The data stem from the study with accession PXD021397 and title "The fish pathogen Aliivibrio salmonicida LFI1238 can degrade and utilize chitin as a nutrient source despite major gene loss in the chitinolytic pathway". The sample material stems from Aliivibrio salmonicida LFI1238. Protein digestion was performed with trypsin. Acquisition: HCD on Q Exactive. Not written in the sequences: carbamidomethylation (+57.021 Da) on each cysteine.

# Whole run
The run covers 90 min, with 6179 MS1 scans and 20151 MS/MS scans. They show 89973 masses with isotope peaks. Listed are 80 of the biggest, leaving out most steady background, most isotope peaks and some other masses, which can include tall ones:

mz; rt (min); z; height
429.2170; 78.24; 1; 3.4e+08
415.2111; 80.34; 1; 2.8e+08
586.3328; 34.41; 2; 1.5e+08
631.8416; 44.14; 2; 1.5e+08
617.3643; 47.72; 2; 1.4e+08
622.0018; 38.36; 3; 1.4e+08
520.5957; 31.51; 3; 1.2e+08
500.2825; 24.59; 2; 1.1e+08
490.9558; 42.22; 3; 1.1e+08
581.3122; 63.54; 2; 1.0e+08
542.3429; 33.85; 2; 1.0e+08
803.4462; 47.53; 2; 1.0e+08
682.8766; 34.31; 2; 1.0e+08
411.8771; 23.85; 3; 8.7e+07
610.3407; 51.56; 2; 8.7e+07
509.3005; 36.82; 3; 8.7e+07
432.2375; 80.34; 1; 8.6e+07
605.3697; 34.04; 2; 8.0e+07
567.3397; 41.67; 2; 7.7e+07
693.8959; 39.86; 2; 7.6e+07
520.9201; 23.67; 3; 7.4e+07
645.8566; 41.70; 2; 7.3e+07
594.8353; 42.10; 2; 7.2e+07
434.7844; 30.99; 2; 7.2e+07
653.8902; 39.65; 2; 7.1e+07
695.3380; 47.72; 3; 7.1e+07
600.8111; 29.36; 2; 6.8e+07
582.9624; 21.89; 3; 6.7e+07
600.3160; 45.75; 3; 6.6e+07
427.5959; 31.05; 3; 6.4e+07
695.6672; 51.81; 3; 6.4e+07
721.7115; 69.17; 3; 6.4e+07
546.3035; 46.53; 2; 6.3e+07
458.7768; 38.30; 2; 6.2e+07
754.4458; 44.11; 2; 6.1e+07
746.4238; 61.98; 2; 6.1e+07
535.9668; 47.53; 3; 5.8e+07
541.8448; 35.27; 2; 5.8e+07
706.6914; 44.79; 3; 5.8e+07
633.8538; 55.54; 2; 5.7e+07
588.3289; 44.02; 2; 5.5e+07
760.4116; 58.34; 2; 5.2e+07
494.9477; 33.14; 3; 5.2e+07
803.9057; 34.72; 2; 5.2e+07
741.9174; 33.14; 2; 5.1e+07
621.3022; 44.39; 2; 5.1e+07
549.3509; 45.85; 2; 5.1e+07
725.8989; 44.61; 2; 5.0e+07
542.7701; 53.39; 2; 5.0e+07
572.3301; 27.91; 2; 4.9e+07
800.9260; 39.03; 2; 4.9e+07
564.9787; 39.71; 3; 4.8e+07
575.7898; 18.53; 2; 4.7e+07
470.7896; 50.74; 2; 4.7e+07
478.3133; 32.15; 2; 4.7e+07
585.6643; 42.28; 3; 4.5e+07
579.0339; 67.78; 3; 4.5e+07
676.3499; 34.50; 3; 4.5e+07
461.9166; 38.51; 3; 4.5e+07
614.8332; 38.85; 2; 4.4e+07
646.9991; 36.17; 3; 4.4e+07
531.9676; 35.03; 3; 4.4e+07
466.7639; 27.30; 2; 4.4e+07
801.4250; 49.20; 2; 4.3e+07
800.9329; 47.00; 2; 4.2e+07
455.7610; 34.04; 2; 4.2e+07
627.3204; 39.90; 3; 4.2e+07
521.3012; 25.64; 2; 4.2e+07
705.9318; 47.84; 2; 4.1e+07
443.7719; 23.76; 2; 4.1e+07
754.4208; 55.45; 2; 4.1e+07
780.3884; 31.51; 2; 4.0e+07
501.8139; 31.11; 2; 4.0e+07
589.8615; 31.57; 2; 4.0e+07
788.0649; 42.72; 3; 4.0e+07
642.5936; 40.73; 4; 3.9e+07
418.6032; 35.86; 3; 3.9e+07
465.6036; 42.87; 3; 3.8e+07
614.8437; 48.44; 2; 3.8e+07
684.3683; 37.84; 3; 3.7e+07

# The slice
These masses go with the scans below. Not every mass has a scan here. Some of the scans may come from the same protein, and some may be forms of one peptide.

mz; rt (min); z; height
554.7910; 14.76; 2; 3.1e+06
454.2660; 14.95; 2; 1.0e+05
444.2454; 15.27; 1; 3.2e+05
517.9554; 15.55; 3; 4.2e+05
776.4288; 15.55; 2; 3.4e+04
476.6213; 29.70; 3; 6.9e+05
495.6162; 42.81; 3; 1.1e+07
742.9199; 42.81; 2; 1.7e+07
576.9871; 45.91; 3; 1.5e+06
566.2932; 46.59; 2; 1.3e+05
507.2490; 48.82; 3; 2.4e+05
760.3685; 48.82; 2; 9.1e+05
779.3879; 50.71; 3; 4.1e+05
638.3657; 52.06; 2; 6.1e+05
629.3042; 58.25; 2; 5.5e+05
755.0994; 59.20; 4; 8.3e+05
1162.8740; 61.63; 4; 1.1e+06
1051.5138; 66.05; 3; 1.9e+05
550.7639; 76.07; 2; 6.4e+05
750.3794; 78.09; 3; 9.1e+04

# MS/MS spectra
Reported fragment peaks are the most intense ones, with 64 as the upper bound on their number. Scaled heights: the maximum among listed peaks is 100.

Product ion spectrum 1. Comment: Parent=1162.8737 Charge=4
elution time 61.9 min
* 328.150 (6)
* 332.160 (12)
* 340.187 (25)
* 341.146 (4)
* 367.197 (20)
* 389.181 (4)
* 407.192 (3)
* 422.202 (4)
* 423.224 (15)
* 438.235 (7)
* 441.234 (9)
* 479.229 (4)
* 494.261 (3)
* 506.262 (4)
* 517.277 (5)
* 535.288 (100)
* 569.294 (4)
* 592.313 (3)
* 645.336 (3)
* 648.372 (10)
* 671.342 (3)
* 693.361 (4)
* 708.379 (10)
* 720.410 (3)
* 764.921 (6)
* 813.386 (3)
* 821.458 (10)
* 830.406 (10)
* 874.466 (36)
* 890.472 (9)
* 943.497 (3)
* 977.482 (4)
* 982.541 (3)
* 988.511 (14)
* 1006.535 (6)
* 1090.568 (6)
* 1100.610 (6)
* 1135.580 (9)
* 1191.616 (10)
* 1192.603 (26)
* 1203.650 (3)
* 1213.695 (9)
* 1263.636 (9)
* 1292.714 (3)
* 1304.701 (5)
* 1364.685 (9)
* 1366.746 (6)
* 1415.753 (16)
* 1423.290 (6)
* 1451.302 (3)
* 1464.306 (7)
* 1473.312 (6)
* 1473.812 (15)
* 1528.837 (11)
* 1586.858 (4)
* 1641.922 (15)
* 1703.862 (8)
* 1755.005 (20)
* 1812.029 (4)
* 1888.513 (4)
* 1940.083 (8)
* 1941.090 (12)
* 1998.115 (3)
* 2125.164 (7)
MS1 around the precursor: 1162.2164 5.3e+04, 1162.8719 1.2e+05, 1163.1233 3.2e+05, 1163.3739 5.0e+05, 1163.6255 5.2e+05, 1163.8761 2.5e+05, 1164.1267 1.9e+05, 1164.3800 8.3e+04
Interpretation: no confident match

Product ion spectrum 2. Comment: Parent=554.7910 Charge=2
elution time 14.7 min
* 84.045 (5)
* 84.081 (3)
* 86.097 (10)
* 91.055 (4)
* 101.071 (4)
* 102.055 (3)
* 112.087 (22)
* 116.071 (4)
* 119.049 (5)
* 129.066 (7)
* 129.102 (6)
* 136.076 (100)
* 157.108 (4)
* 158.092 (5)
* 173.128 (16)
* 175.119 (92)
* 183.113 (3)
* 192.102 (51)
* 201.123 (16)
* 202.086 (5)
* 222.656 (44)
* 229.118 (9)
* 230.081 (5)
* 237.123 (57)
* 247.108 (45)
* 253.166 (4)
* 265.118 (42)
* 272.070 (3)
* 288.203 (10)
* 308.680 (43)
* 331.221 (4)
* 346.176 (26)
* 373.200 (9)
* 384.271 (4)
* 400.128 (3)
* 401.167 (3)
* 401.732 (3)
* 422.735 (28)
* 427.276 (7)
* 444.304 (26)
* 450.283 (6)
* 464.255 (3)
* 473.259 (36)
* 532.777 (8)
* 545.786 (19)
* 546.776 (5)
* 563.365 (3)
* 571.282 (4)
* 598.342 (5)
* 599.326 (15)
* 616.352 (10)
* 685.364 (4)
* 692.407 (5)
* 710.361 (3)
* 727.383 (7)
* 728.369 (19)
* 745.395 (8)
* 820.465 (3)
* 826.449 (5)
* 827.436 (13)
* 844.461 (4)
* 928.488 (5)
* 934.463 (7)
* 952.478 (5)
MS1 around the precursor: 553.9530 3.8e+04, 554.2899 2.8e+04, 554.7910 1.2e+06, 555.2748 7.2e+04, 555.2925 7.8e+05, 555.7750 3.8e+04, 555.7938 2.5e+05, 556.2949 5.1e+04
Interpretation: YTVEGDLRR
How sure: 99%
Protein: Small ribosomal subunit protein uS13 (rpsM, B6EPU6)
Assigned peaks: 84.045 immonium E-H2O, 86.097 immonium L/I, 102.055 immonium E, 112.087 immonium R-NH3, 136.076 immonium Y, 157.108 y1-H2O, 158.092 y1-NH3, 173.128 int(TV-CO), 175.119 y1, 183.113 int(TV-H2O), 201.123 int(TV), 229.118 int(VE), 237.123 a2, 247.108 b2-H2O, 265.118 b2, 308.680 y5^2, 331.221 y2, 346.176 b3-H2O, 373.200 y6^2, 401.167 int(VEGD), 422.735 y7^2, 427.276 y3-NH3, 444.304 y3, 464.255 y8-H2O^2, 473.259 y8^2, 545.786 precursor-H2O^2, 598.342 y5-H2O, 599.326 y5-NH3, 616.352 y5, 727.383 y6-H2O, 728.369 y6-NH3, 745.395 y6, 826.449 y7-H2O, 827.436 y7-NH3, 844.461 y7, 928.488 y8-NH3, 934.463 b8

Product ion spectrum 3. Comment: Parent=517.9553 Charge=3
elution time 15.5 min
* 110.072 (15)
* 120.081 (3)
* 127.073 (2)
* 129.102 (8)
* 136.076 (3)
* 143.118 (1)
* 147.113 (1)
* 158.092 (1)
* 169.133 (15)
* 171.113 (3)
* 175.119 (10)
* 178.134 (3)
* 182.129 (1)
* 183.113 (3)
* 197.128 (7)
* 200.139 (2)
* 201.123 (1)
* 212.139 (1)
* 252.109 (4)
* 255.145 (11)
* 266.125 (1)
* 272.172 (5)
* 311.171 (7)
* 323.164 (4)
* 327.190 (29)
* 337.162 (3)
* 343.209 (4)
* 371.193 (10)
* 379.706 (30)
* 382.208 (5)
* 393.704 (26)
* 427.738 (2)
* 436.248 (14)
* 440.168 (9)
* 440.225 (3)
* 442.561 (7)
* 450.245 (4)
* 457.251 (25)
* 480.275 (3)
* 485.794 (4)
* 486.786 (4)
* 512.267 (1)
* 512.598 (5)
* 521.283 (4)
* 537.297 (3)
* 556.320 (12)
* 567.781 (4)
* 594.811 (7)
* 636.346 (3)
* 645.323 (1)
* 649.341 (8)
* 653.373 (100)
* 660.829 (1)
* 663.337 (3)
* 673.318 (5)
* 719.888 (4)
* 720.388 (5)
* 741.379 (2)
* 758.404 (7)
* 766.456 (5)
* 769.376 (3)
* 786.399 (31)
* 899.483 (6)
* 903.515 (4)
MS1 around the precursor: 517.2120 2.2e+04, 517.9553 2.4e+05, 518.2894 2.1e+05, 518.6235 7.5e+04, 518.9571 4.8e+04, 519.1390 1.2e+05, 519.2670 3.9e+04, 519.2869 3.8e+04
Interpretation: LGVNHQHIPVNAPR
How sure: 99%
Protein: Catalase (catA, Q3LSM1)
Assigned peaks: 110.072 immonium H, 143.118 a2, 158.092 y1-NH3, 169.133 int(PV-CO), 171.113 b2, 175.119 y1, 197.128 int(PV), 252.109 int(NH), 255.145 y2-NH3, 266.125 int(HQ), 272.172 y2, 311.171 int(PVN), 327.190 y6^2, 343.209 y3, 382.208 int(PVNA), 393.704 b7^2, 440.225 y4-NH3, 450.245 b8^2, 457.251 y4, 521.283 b5, 556.320 y5, 636.346 y6-NH3, 649.341 b6, 653.373 y6, 719.888 y13^2, 720.388 y13^2 M+1, 758.404 a7, 766.456 y7, 769.376 b7-NH3, 786.399 b7, 899.483 b8, 903.515 y8

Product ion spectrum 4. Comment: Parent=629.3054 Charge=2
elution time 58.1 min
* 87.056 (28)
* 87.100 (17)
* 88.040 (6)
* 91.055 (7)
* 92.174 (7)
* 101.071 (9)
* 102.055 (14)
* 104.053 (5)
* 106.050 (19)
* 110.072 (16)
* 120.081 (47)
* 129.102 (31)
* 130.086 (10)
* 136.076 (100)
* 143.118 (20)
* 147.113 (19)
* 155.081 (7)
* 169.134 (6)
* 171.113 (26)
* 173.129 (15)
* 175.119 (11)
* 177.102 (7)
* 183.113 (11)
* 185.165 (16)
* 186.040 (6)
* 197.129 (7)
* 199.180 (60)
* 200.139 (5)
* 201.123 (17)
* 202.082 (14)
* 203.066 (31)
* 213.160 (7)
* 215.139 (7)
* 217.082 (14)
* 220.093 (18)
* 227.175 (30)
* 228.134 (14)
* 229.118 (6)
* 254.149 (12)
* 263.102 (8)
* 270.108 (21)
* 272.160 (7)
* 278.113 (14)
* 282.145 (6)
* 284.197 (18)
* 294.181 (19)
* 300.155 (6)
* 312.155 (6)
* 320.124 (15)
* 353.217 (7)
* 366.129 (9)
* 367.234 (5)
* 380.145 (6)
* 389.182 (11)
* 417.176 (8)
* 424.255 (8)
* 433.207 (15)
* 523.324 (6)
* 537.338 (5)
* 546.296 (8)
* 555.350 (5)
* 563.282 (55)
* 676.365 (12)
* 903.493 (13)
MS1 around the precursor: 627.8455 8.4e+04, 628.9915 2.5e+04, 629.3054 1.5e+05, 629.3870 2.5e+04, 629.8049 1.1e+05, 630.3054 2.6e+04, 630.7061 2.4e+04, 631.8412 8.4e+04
Interpretation: LLGFDISEYNS
How sure: 99%
Protein: Catalase (catA, Q3LSM1)
Assigned peaks: 87.056 immonium N, 88.040 y1-H2O, 102.055 immonium E, 106.050 y1, 120.081 immonium F, 136.076 immonium Y, 199.180 a2, 202.082 y2-H2O, 203.066 y2-NH3, 220.093 y2, 227.175 b2, 284.197 b3, 320.124 int(GFD), 366.129 y3-NH3, 380.145 int(SEY), 433.207 int(LGFD), 546.296 b5

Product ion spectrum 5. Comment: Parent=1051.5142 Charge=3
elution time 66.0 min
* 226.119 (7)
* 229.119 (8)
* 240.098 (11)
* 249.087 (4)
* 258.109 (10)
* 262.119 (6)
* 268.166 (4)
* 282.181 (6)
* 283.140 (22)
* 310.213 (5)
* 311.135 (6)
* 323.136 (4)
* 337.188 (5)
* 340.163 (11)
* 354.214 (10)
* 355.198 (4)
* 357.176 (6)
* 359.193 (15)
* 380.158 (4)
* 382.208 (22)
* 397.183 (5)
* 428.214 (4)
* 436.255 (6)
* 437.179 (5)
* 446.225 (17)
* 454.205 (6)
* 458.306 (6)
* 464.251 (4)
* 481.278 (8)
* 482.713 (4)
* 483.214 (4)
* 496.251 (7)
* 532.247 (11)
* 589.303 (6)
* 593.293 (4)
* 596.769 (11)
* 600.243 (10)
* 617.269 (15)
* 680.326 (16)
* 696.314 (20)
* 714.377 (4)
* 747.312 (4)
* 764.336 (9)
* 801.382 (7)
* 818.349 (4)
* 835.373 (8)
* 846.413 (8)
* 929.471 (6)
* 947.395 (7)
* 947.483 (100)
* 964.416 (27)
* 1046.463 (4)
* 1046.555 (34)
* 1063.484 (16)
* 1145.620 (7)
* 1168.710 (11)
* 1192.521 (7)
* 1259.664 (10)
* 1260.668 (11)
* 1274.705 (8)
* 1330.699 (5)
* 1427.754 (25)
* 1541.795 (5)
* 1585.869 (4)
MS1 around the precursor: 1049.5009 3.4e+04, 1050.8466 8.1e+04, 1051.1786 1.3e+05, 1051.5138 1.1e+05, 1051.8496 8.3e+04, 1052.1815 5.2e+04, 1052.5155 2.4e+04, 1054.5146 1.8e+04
Interpretation: NPQNYFAEVEQAAFNPANVVPGISFSPDK picked at isotope +2
How sure: 99%
Protein: Catalase (catA, Q3LSM1)
Assigned peaks: 226.119 int(PQ), 229.119 int(EV), 240.098 int(EQ-H2O), 258.109 int(EQ), 262.119 int(FN), 268.166 int(PGI), 283.140 int(NPA), 323.136 b3-NH3, 340.163 b3, 355.198 int(PGIS), 357.176 int(VEQ), 359.193 y3, 382.208 int(PANV), 397.183 int(NPAN), 428.214 y4-H2O, 437.179 b4-NH3, 446.225 y4, 454.205 b4, 481.278 int(PANVV), 593.293 y5, 600.243 b5-NH3, 617.269 b5, 680.326 y6, 714.377 y14^2, 747.312 b6-NH3, 764.336 b6, 818.349 b7-NH3, 835.373 b7, 929.471 y9-H2O, 947.395 b8-NH3, 947.483 y9, 964.416 b8, 1046.463 b9-NH3, 1046.555 y10, 1063.484 b9, 1145.620 y11, 1192.521 b10, 1259.664 y12, 1260.668 y12 M+1, 1330.699 y13, 1427.754 y14, 1541.795 y15

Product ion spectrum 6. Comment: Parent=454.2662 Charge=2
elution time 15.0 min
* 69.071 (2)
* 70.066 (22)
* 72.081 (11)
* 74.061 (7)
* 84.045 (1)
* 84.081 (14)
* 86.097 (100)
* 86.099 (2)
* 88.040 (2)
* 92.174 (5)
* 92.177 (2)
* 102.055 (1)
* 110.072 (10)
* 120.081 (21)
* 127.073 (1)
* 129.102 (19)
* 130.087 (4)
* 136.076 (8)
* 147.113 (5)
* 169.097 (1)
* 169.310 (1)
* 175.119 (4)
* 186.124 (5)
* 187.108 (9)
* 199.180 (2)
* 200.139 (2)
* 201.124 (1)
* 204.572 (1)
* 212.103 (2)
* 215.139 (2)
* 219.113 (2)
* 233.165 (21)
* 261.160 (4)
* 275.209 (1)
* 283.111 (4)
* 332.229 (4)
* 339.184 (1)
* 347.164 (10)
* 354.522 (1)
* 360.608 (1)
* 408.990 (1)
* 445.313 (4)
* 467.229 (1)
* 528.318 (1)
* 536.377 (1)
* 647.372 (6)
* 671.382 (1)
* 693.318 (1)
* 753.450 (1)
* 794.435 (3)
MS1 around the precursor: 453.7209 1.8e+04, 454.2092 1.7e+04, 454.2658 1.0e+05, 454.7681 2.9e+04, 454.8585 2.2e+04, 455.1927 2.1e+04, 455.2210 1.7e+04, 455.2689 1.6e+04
Interpretation: IFSDIGKK
How sure: 99%
Protein: Catalase (catA, Q3LSM1)
Assigned peaks: 84.081 immonium K-NH3, 86.097 immonium L/I, 88.040 immonium D, 120.081 immonium F, 129.102 y1-H2O, 130.087 y1-NH3, 147.113 y1, 186.124 int(GK), 233.165 a2, 261.160 b2, 275.209 y2, 332.229 y3, 445.313 y4, 647.372 y6, 794.435 y7

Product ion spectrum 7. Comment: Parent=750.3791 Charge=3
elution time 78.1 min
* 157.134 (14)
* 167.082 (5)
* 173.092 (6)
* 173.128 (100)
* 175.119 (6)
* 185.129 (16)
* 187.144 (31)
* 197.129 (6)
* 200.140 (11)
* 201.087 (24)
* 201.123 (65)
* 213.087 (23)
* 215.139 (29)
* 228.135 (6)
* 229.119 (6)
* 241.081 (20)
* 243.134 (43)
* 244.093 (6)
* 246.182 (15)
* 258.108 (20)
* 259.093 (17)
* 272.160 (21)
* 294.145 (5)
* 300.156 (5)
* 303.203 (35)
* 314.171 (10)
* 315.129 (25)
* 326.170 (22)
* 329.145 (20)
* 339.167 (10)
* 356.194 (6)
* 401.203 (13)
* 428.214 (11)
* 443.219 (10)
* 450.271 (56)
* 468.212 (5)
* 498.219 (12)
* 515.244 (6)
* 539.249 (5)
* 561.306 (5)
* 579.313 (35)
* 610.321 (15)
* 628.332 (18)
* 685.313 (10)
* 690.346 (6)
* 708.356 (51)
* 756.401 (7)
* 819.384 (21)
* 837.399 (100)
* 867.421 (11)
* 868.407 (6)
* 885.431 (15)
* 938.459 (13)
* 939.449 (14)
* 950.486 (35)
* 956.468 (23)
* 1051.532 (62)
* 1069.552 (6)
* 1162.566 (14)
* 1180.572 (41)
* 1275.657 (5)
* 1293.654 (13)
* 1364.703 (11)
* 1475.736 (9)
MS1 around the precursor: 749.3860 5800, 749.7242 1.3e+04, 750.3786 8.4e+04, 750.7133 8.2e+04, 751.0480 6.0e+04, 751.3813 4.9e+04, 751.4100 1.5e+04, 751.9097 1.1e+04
Interpretation: SLAENLQEALETLEEEFGVK
How sure: 99%
Protein: Uncharacterized protein (VSAL_I0102, B6EP61)
Assigned peaks: 157.134 int(LA-CO), 173.092 int(AE-CO), 173.128 a2, 185.129 int(LA), 187.144 int(TL-CO), 197.129 int(TL-H2O), 200.140 int(NL-CO), 201.087 int(AE), 201.123 b2, 215.139 int(TL), 228.135 int(NL), 241.081 int(EE-H2O), 243.134 int(LE), 244.093 int(EN), 246.182 y2, 258.108 int(QE), 259.093 int(EE), 272.160 b3, 303.203 y3, 314.171 int(LAE), 315.129 int(AEN), 329.145 int(QEA), 356.194 int(NLQ), 401.203 b4, 428.214 int(LAEN), 450.271 y4, 498.219 b5-NH3, 515.244 b5, 561.306 y5-H2O, 579.313 y5, 610.321 b6-H2O, 628.332 b6, 690.346 y6-H2O, 708.356 y6, 819.384 y7-H2O, 837.399 y7, 867.421 b8-H2O, 868.407 b8-NH3, 885.431 b8, 938.459 b9-H2O, 939.449 b9-NH3, 950.486 y8, 956.468 b9, 1051.532 y9, 1069.552 b10, 1162.566 y10-H2O, 1180.572 y10, 1275.657 y11-H2O, 1293.654 y11, 1364.703 y12, 1475.736 y13-H2O

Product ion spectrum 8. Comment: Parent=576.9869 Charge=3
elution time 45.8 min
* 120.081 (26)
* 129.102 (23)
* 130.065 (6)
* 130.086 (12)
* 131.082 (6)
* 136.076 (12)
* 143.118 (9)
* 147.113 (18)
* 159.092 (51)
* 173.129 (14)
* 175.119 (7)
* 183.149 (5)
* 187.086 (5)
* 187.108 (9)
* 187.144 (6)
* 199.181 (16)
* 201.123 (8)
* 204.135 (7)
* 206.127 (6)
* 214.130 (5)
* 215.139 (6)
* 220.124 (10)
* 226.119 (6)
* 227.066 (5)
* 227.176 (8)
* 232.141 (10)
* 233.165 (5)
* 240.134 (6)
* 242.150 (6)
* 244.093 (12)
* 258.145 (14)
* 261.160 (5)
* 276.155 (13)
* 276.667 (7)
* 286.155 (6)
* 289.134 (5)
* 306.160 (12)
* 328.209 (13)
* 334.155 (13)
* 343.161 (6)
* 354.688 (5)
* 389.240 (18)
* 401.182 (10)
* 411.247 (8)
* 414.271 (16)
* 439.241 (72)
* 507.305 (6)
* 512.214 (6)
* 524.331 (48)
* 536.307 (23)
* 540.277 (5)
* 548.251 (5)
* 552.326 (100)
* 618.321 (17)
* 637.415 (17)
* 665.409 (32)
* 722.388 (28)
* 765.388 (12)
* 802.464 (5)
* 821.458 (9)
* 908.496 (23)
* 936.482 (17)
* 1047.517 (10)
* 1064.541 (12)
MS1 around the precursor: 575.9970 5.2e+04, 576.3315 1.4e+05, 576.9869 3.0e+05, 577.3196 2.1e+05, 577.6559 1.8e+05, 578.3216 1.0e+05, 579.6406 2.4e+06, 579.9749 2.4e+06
Interpretation: RGPQLLQDVWFLEK
How sure: 99%
Protein: Catalase (catA, Q3LSM1)
Assigned peaks: 120.081 immonium F, 129.102 y1-H2O, 130.086 y1-NH3, 147.113 y1, 159.092 immonium W, 199.181 int(LL-CO), 214.130 b2, 220.124 b4^2, 226.119 int(PQ), 227.176 int(LL), 233.165 int(FL-CO), 242.150 int(QL), 244.093 int(QD), 258.145 y2-H2O, 261.160 int(FL), 276.155 y2, 276.667 b5^2, 286.155 int(VW), 306.160 int(WF-CO), 334.155 int(WF), 343.161 int(QDV), 389.240 y3, 401.182 int(DVW), 411.247 a4, 439.241 b4, 524.331 a5, 536.307 y4, 548.251 int(DVWF), 552.326 b5, 637.415 a6, 665.409 b6, 722.388 y5, 821.458 y6, 908.496 b8, 936.482 y7, 1047.517 y8-NH3, 1064.541 y8

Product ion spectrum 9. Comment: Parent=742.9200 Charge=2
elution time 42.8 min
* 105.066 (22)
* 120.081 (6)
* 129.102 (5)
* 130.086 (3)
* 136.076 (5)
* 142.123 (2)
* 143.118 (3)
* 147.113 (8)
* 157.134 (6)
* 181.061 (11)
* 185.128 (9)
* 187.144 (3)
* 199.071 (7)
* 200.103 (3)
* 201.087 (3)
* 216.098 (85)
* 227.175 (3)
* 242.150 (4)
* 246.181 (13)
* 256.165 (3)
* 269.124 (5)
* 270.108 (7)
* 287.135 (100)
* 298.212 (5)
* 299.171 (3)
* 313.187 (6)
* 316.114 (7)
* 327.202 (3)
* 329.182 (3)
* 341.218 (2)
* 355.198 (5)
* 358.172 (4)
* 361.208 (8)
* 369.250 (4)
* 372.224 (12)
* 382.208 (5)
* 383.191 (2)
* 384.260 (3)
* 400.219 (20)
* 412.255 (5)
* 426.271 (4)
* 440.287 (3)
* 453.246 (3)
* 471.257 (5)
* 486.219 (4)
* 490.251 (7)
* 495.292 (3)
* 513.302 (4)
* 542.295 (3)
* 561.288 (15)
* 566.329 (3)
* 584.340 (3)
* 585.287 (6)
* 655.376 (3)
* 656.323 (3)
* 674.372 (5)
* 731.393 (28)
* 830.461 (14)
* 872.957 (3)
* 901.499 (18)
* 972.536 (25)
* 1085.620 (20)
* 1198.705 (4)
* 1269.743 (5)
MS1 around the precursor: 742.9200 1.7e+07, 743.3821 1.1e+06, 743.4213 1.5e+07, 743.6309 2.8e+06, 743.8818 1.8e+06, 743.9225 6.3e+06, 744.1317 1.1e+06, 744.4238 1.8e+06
Interpretation: SQAILAAVGIAEDVK
How sure: 99%
Protein: Small ribosomal subunit protein uS13 (rpsM, B6EPU6)
Assigned peaks: 129.102 y1-H2O, 130.086 y1-NH3, 147.113 y1, 157.134 int(AI-CO), 185.128 int(AI), 199.071 b2-NH3, 200.103 int(QA), 201.087 int(AE), 216.098 b2, 227.175 int(IL), 242.150 int(AAV), 246.181 y2, 256.165 int(LAA), 269.124 b3-H2O, 270.108 b3-NH3, 287.135 b3, 298.212 int(AIL), 299.171 int(AAVG), 313.187 int(QAI), 316.114 int(AED), 341.218 int(AVGI), 361.208 y3, 369.250 int(AILA), 372.224 a4, 382.208 b4-H2O, 383.191 b4-NH3, 400.219 b4, 426.271 int(QAIL), 490.251 y4, 495.292 b5-H2O, 513.302 b5, 561.288 y5, 566.329 b6-H2O, 584.340 b6, 655.376 b7, 674.372 y6, 731.393 y7, 830.461 y8, 901.499 y9, 972.536 y10, 1085.620 y11, 1198.705 y12, 1269.743 y13

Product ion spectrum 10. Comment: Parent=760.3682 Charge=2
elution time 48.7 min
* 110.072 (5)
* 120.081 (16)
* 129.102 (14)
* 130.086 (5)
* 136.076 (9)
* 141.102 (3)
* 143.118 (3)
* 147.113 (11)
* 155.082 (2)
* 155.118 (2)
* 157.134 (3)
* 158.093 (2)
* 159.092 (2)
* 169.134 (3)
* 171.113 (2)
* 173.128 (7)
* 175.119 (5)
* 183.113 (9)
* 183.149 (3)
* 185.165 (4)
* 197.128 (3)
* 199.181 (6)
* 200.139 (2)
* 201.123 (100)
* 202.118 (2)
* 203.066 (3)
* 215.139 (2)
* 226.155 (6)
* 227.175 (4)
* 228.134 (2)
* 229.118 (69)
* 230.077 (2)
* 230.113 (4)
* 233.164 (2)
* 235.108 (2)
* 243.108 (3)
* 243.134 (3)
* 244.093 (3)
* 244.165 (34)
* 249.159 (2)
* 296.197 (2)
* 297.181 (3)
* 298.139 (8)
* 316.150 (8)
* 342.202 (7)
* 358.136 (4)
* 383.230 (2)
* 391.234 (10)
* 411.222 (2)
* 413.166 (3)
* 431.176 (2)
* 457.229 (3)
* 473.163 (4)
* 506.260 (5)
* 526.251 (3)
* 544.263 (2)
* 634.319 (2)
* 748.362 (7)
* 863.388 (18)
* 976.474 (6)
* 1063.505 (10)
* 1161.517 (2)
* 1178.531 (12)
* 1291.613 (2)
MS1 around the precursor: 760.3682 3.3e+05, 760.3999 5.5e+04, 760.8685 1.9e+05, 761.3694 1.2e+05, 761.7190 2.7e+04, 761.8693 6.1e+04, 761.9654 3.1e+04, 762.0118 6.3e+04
Interpretation: DLLDSIDNQDFPK
How sure: 99%
Protein: Catalase (catA, Q3LSM1)
Assigned peaks: 120.081 immonium F, 129.102 y1-H2O, 130.086 y1-NH3, 147.113 y1, 199.181 int(LL-CO), 201.123 a2, 203.066 int(DS), 226.155 y2-H2O, 227.175 int(LL), 229.118 b2, 230.077 int(DN), 243.108 int(NQ), 244.093 int(QD), 244.165 y2, 298.139 int(LDS-H2O), 316.150 int(LDS), 342.202 b3, 358.136 int(DNQ), 391.234 y3, 431.176 int(DSID), 457.229 b4, 473.163 int(DNQD), 506.260 y4, 526.251 b5-H2O, 544.263 b5, 634.319 y5, 748.362 y6, 863.388 y7, 976.474 y8, 1063.505 y9, 1178.531 y10, 1291.613 y11

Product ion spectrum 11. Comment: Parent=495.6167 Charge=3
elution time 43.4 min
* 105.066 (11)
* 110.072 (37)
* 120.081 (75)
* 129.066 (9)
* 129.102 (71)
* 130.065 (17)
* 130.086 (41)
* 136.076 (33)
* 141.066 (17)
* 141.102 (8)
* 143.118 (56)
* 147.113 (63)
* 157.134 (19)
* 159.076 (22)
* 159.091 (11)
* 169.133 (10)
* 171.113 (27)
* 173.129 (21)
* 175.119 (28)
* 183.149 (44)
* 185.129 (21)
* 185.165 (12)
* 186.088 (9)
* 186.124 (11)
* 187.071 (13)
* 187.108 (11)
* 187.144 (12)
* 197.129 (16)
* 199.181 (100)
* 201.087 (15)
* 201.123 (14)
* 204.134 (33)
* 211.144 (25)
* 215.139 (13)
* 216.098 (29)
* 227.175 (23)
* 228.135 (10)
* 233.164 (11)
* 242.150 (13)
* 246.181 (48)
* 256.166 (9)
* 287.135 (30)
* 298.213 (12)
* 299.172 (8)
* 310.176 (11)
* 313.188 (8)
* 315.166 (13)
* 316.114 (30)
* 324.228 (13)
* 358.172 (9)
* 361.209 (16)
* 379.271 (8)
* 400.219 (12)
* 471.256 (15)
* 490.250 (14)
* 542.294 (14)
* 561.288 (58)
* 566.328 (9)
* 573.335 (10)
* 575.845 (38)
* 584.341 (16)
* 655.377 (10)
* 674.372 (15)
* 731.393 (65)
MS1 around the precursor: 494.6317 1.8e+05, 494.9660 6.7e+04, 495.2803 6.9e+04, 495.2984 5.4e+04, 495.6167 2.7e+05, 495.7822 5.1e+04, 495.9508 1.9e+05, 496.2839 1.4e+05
Same neutral mass as scan 9, at another charge. The peaks in common include scan 9's b7, y1, y2, y3, y4, y5, y6 and y7.
Interpretation: SQAILAAVGIAEDVK
How sure: 99%
Protein: Small ribosomal subunit protein uS13 (rpsM, B6EPU6)
Assigned peaks: 129.102 y1-H2O, 130.086 y1-NH3, 147.113 y1, 216.098 b2, 228.135 int(AVG), 242.150 int(AAV), 246.181 y2, 256.166 int(LAA), 287.135 b3, 298.213 int(AIL), 299.172 int(AAVG), 313.188 int(QAI), 316.114 int(AED), 361.209 y3, 400.219 b4, 490.250 y4, 561.288 y5, 566.328 b6-H2O, 584.341 b6, 655.377 b7, 674.372 y6, 731.393 y7

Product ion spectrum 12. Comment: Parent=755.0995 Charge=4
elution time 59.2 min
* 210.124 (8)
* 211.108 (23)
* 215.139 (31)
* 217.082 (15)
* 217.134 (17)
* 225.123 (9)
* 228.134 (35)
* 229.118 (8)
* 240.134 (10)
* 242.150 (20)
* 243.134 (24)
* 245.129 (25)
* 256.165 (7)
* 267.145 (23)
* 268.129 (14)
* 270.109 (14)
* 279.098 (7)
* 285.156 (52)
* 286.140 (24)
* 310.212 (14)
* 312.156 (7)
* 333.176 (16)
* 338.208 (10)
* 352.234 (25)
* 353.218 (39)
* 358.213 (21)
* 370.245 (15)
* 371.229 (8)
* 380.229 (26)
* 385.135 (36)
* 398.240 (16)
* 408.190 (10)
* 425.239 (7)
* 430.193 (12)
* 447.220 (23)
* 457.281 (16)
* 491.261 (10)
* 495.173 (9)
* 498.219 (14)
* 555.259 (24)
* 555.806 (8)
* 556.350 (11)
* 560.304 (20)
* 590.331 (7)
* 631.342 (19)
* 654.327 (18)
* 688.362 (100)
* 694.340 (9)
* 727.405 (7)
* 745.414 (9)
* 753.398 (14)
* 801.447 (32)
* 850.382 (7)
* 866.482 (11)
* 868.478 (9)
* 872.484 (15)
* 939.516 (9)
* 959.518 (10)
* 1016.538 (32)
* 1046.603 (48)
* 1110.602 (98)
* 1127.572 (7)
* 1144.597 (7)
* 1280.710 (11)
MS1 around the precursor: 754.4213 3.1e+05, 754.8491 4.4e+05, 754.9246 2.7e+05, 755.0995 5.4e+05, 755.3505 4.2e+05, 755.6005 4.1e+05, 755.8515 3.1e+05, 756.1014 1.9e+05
Interpretation: no peptide assigned
A peptide near this m/z would explain some peaks: QVGIPFIVVFM[+15.9949]NK [z=2] - 228.134 b2, 285.156 b3, 398.240 b4, 408.190 y3, 555.259 y4, 654.327 y5, 753.398 y6, 866.482 y7, 1110.602 y9, 1280.710 y11

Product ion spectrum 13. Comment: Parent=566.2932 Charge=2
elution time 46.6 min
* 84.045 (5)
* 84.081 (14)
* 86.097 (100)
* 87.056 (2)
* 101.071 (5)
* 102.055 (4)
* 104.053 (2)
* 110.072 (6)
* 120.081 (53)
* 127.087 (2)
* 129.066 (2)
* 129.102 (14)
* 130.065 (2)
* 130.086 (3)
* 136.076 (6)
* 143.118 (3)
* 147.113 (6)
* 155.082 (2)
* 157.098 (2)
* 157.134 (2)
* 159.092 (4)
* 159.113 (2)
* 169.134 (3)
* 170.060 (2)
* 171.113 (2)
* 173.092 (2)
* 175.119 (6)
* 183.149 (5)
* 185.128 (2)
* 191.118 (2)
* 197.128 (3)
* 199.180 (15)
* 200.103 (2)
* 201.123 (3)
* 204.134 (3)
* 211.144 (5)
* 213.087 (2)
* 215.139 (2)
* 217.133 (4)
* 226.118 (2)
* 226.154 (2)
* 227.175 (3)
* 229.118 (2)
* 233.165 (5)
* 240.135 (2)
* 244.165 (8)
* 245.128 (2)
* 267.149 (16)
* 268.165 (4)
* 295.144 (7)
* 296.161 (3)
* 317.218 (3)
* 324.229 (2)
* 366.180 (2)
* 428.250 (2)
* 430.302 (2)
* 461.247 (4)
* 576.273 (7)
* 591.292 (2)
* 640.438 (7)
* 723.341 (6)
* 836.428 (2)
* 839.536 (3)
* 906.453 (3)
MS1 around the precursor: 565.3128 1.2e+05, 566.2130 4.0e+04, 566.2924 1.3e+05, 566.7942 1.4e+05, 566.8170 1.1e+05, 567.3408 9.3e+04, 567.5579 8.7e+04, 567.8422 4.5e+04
Interpretation: [-17.0265]-QAILFDNTAR
How sure: 99%
Protein: Catalase (catA, Q3LSM1)
Assigned peaks: 84.045 a1, 86.097 immonium L/I, 87.056 immonium N, 101.071 immonium Q, 120.081 immonium F, 155.082 a2, 157.134 int(AI-CO), 173.092 int(TA), 175.119 y1, 185.128 int(AI), 199.180 int(IL-CO), 227.175 int(IL), 268.165 a3, 296.161 b3, 461.247 y4, 576.273 y5, 723.341 y6, 836.428 y7

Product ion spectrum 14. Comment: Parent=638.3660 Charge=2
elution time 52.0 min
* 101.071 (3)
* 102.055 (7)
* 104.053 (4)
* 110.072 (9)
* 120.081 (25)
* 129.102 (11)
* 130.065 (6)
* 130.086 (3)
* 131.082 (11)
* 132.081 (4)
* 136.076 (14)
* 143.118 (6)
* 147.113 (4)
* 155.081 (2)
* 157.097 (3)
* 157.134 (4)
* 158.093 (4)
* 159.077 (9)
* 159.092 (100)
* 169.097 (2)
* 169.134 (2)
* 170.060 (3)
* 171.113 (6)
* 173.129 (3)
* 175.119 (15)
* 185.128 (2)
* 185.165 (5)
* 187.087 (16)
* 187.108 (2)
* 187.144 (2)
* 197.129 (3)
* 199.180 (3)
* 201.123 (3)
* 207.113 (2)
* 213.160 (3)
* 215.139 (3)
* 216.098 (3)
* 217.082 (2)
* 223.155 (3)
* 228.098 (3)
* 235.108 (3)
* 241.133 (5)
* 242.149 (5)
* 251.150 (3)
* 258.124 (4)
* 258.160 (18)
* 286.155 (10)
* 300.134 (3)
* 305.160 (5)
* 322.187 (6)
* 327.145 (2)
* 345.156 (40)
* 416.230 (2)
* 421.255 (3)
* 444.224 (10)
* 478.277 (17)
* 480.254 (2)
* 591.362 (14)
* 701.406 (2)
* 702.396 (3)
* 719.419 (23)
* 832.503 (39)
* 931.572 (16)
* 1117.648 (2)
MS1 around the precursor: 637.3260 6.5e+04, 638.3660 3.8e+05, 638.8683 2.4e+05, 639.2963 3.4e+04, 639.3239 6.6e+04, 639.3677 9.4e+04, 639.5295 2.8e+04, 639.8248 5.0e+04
Interpretation: SAWVIQLGVFR
How sure: 99%
Protein: Sporulation and cell division protein (VSAL_I1078, B6EIW9)
Assigned peaks: 101.071 immonium Q, 120.081 immonium F, 129.102 int(GV-CO), 131.082 a2, 143.118 int(LG-CO), 157.097 int(GV), 158.093 y1-NH3, 159.077 b2, 159.092 immonium W, 171.113 int(LG), 175.119 y1, 185.165 int(VI-CO), 213.160 int(VI), 242.149 int(IQ), 258.124 int(AW), 258.160 int(WV-CO), 286.155 int(WV), 305.160 y2-NH3, 322.187 y2, 327.145 b3-H2O, 345.156 b3, 416.230 a4, 421.255 y3, 444.224 b4, 478.277 y4, 591.362 y5, 702.396 y6-NH3, 719.419 y6, 832.503 y7, 931.572 y8, 1117.648 y9

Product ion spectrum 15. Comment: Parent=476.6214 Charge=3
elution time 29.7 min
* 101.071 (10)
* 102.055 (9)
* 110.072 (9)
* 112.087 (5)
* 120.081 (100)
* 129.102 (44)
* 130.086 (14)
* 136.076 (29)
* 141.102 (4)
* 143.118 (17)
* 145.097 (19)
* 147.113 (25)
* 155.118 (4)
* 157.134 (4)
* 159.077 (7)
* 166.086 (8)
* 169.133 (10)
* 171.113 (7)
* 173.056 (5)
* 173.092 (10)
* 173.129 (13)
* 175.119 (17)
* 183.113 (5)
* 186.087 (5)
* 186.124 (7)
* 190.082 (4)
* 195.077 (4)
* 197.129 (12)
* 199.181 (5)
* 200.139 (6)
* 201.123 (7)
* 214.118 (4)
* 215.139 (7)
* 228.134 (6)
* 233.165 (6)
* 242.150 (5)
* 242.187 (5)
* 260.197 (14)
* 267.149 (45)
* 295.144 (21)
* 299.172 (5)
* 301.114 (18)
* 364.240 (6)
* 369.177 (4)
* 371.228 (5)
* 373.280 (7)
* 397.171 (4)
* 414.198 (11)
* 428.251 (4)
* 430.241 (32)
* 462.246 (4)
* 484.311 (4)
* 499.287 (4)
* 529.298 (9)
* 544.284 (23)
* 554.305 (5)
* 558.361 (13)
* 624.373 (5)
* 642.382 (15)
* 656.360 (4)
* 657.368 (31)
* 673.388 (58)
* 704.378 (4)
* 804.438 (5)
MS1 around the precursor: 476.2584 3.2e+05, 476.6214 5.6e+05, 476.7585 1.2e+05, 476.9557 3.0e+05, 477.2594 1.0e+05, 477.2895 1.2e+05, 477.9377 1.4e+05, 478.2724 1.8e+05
Interpretation: LKEITGLN[+0.9840]GQLLK
How sure: 98%
Protein: Sporulation and cell division protein (VSAL_I1078, B6EIW9)
Assigned peaks: 101.071 immonium Q, 102.055 immonium E, 129.102 y1-H2O, 130.086 y1-NH3, 147.113 y1, 242.187 b2, 260.197 y2, 299.172 int(GQL), 301.114 int(N[+0.9840]GQ), 371.228 b3, 373.280 y3, 414.198 int(LN[+0.9840]GQ), 484.311 b4, 558.361 y5, 624.373 b6-H2O, 642.382 b6, 656.360 y6-NH3, 673.388 y6

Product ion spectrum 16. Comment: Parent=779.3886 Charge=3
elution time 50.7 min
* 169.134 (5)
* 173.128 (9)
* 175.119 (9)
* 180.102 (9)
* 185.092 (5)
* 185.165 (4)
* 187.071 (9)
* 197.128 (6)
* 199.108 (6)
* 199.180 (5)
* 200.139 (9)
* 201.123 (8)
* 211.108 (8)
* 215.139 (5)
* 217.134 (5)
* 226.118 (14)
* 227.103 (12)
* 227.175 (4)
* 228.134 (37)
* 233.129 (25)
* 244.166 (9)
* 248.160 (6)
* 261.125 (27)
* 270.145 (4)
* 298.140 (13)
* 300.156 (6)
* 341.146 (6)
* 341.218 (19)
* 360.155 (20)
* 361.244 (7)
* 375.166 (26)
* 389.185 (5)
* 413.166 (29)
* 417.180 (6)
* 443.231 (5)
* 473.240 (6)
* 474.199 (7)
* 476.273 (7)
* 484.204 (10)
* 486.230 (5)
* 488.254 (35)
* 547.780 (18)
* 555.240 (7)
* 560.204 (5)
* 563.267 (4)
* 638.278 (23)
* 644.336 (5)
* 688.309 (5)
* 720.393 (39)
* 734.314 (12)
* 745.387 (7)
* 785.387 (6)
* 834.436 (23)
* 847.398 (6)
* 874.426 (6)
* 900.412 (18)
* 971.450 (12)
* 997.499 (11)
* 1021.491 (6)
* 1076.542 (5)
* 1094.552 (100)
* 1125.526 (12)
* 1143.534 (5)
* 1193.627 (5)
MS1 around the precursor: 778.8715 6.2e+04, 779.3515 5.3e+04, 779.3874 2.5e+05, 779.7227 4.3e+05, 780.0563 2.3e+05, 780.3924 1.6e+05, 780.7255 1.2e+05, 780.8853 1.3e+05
Interpretation: VQIM[+15.9949]PEADAATVPYNPFDLTK
How sure: 99%
Protein: Catalase (catA, Q3LSM1)
Assigned peaks: 169.134 int(VP-CO), 173.128 int(TV-CO), 187.071 int(AD), 197.128 int(VP), 199.108 int(PE-CO), 200.139 a2, 201.123 int(TV), 211.108 b2-NH3, 215.139 int(LT), 227.103 int(PE), 228.134 b2, 248.160 y2, 261.125 int(IM[+15.9949]), 298.140 int(PEA), 341.218 b3, 360.155 int(PFD), 361.244 y3, 375.166 int(PYN), 389.185 int(QIM[+15.9949]), 413.166 int(PEAD), 473.240 int(PFDL), 474.199 int(NPFD), 476.273 y4, 484.204 int(PEADA), 488.254 b4, 547.780 y9^2, 555.240 int(PEADAA), 720.393 y6, 734.314 int(PYNPFD), 785.387 b7, 834.436 y7, 900.412 b8, 971.450 b9, 997.499 y8, 1076.542 y9-H2O, 1094.552 y9, 1125.526 b11-H2O, 1143.534 b11, 1193.627 y10

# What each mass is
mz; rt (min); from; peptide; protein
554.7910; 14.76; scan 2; YTVEGDLRR; rpsM
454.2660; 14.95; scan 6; IFSDIGKK; catA
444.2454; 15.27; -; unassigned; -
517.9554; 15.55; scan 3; LGVNHQHIPVNAPR; catA
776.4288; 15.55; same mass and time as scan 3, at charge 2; LGVNHQHIPVNAPR; catA
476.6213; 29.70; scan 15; LKEITGLN[+0.9840]GQLLK; Sporulation and cell division protein (B6EIW9)
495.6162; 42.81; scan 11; SQAILAAVGIAEDVK; rpsM
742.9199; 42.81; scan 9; SQAILAAVGIAEDVK; rpsM
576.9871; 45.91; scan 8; RGPQLLQDVWFLEK; catA
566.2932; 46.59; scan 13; [-17.0265]-QAILFDNTAR; catA
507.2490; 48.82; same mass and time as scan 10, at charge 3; DLLDSIDNQDFPK; catA
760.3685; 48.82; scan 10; DLLDSIDNQDFPK; catA
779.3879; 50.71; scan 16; VQIM[+15.9949]PEADAATVPYNPFDLTK; catA
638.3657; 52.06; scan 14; SAWVIQLGVFR; Sporulation and cell division protein (B6EIW9)
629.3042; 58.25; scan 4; LLGFDISEYNS; catA
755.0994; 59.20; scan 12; unassigned; -
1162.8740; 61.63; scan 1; unassigned; -
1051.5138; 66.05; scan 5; NPQNYFAEVEQAAFNPANVVPGISFSPDK picked at isotope +2; catA
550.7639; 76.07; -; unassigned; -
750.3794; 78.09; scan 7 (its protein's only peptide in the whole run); SLAENLQEALETLEEEFGVK; Uncharacterized protein (B6EP61) (rests on one peptide)

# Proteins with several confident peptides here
- Scans 2, 9 and 11: 2 peptides of Small ribosomal subunit protein uS13 (rpsM, B6EPU6). These scans cover residues 30-44 and 63-71 of its 118 residues.
- Scans 3, 4, 5, 6, 8, 10, 13 and 16: 8 peptides of Catalase (catA, Q3LSM1). These scans cover residues 25-38, 77-84, 242-254, 259-279, 299-327, 344-357, 433-442 and 473-483 of its 483 residues.
- Scans 14 and 15: 2 peptides of Sporulation and cell division protein (VSAL_I1078, B6EIW9). These scans cover residues 109-119 and 171-183 of its 189 residues.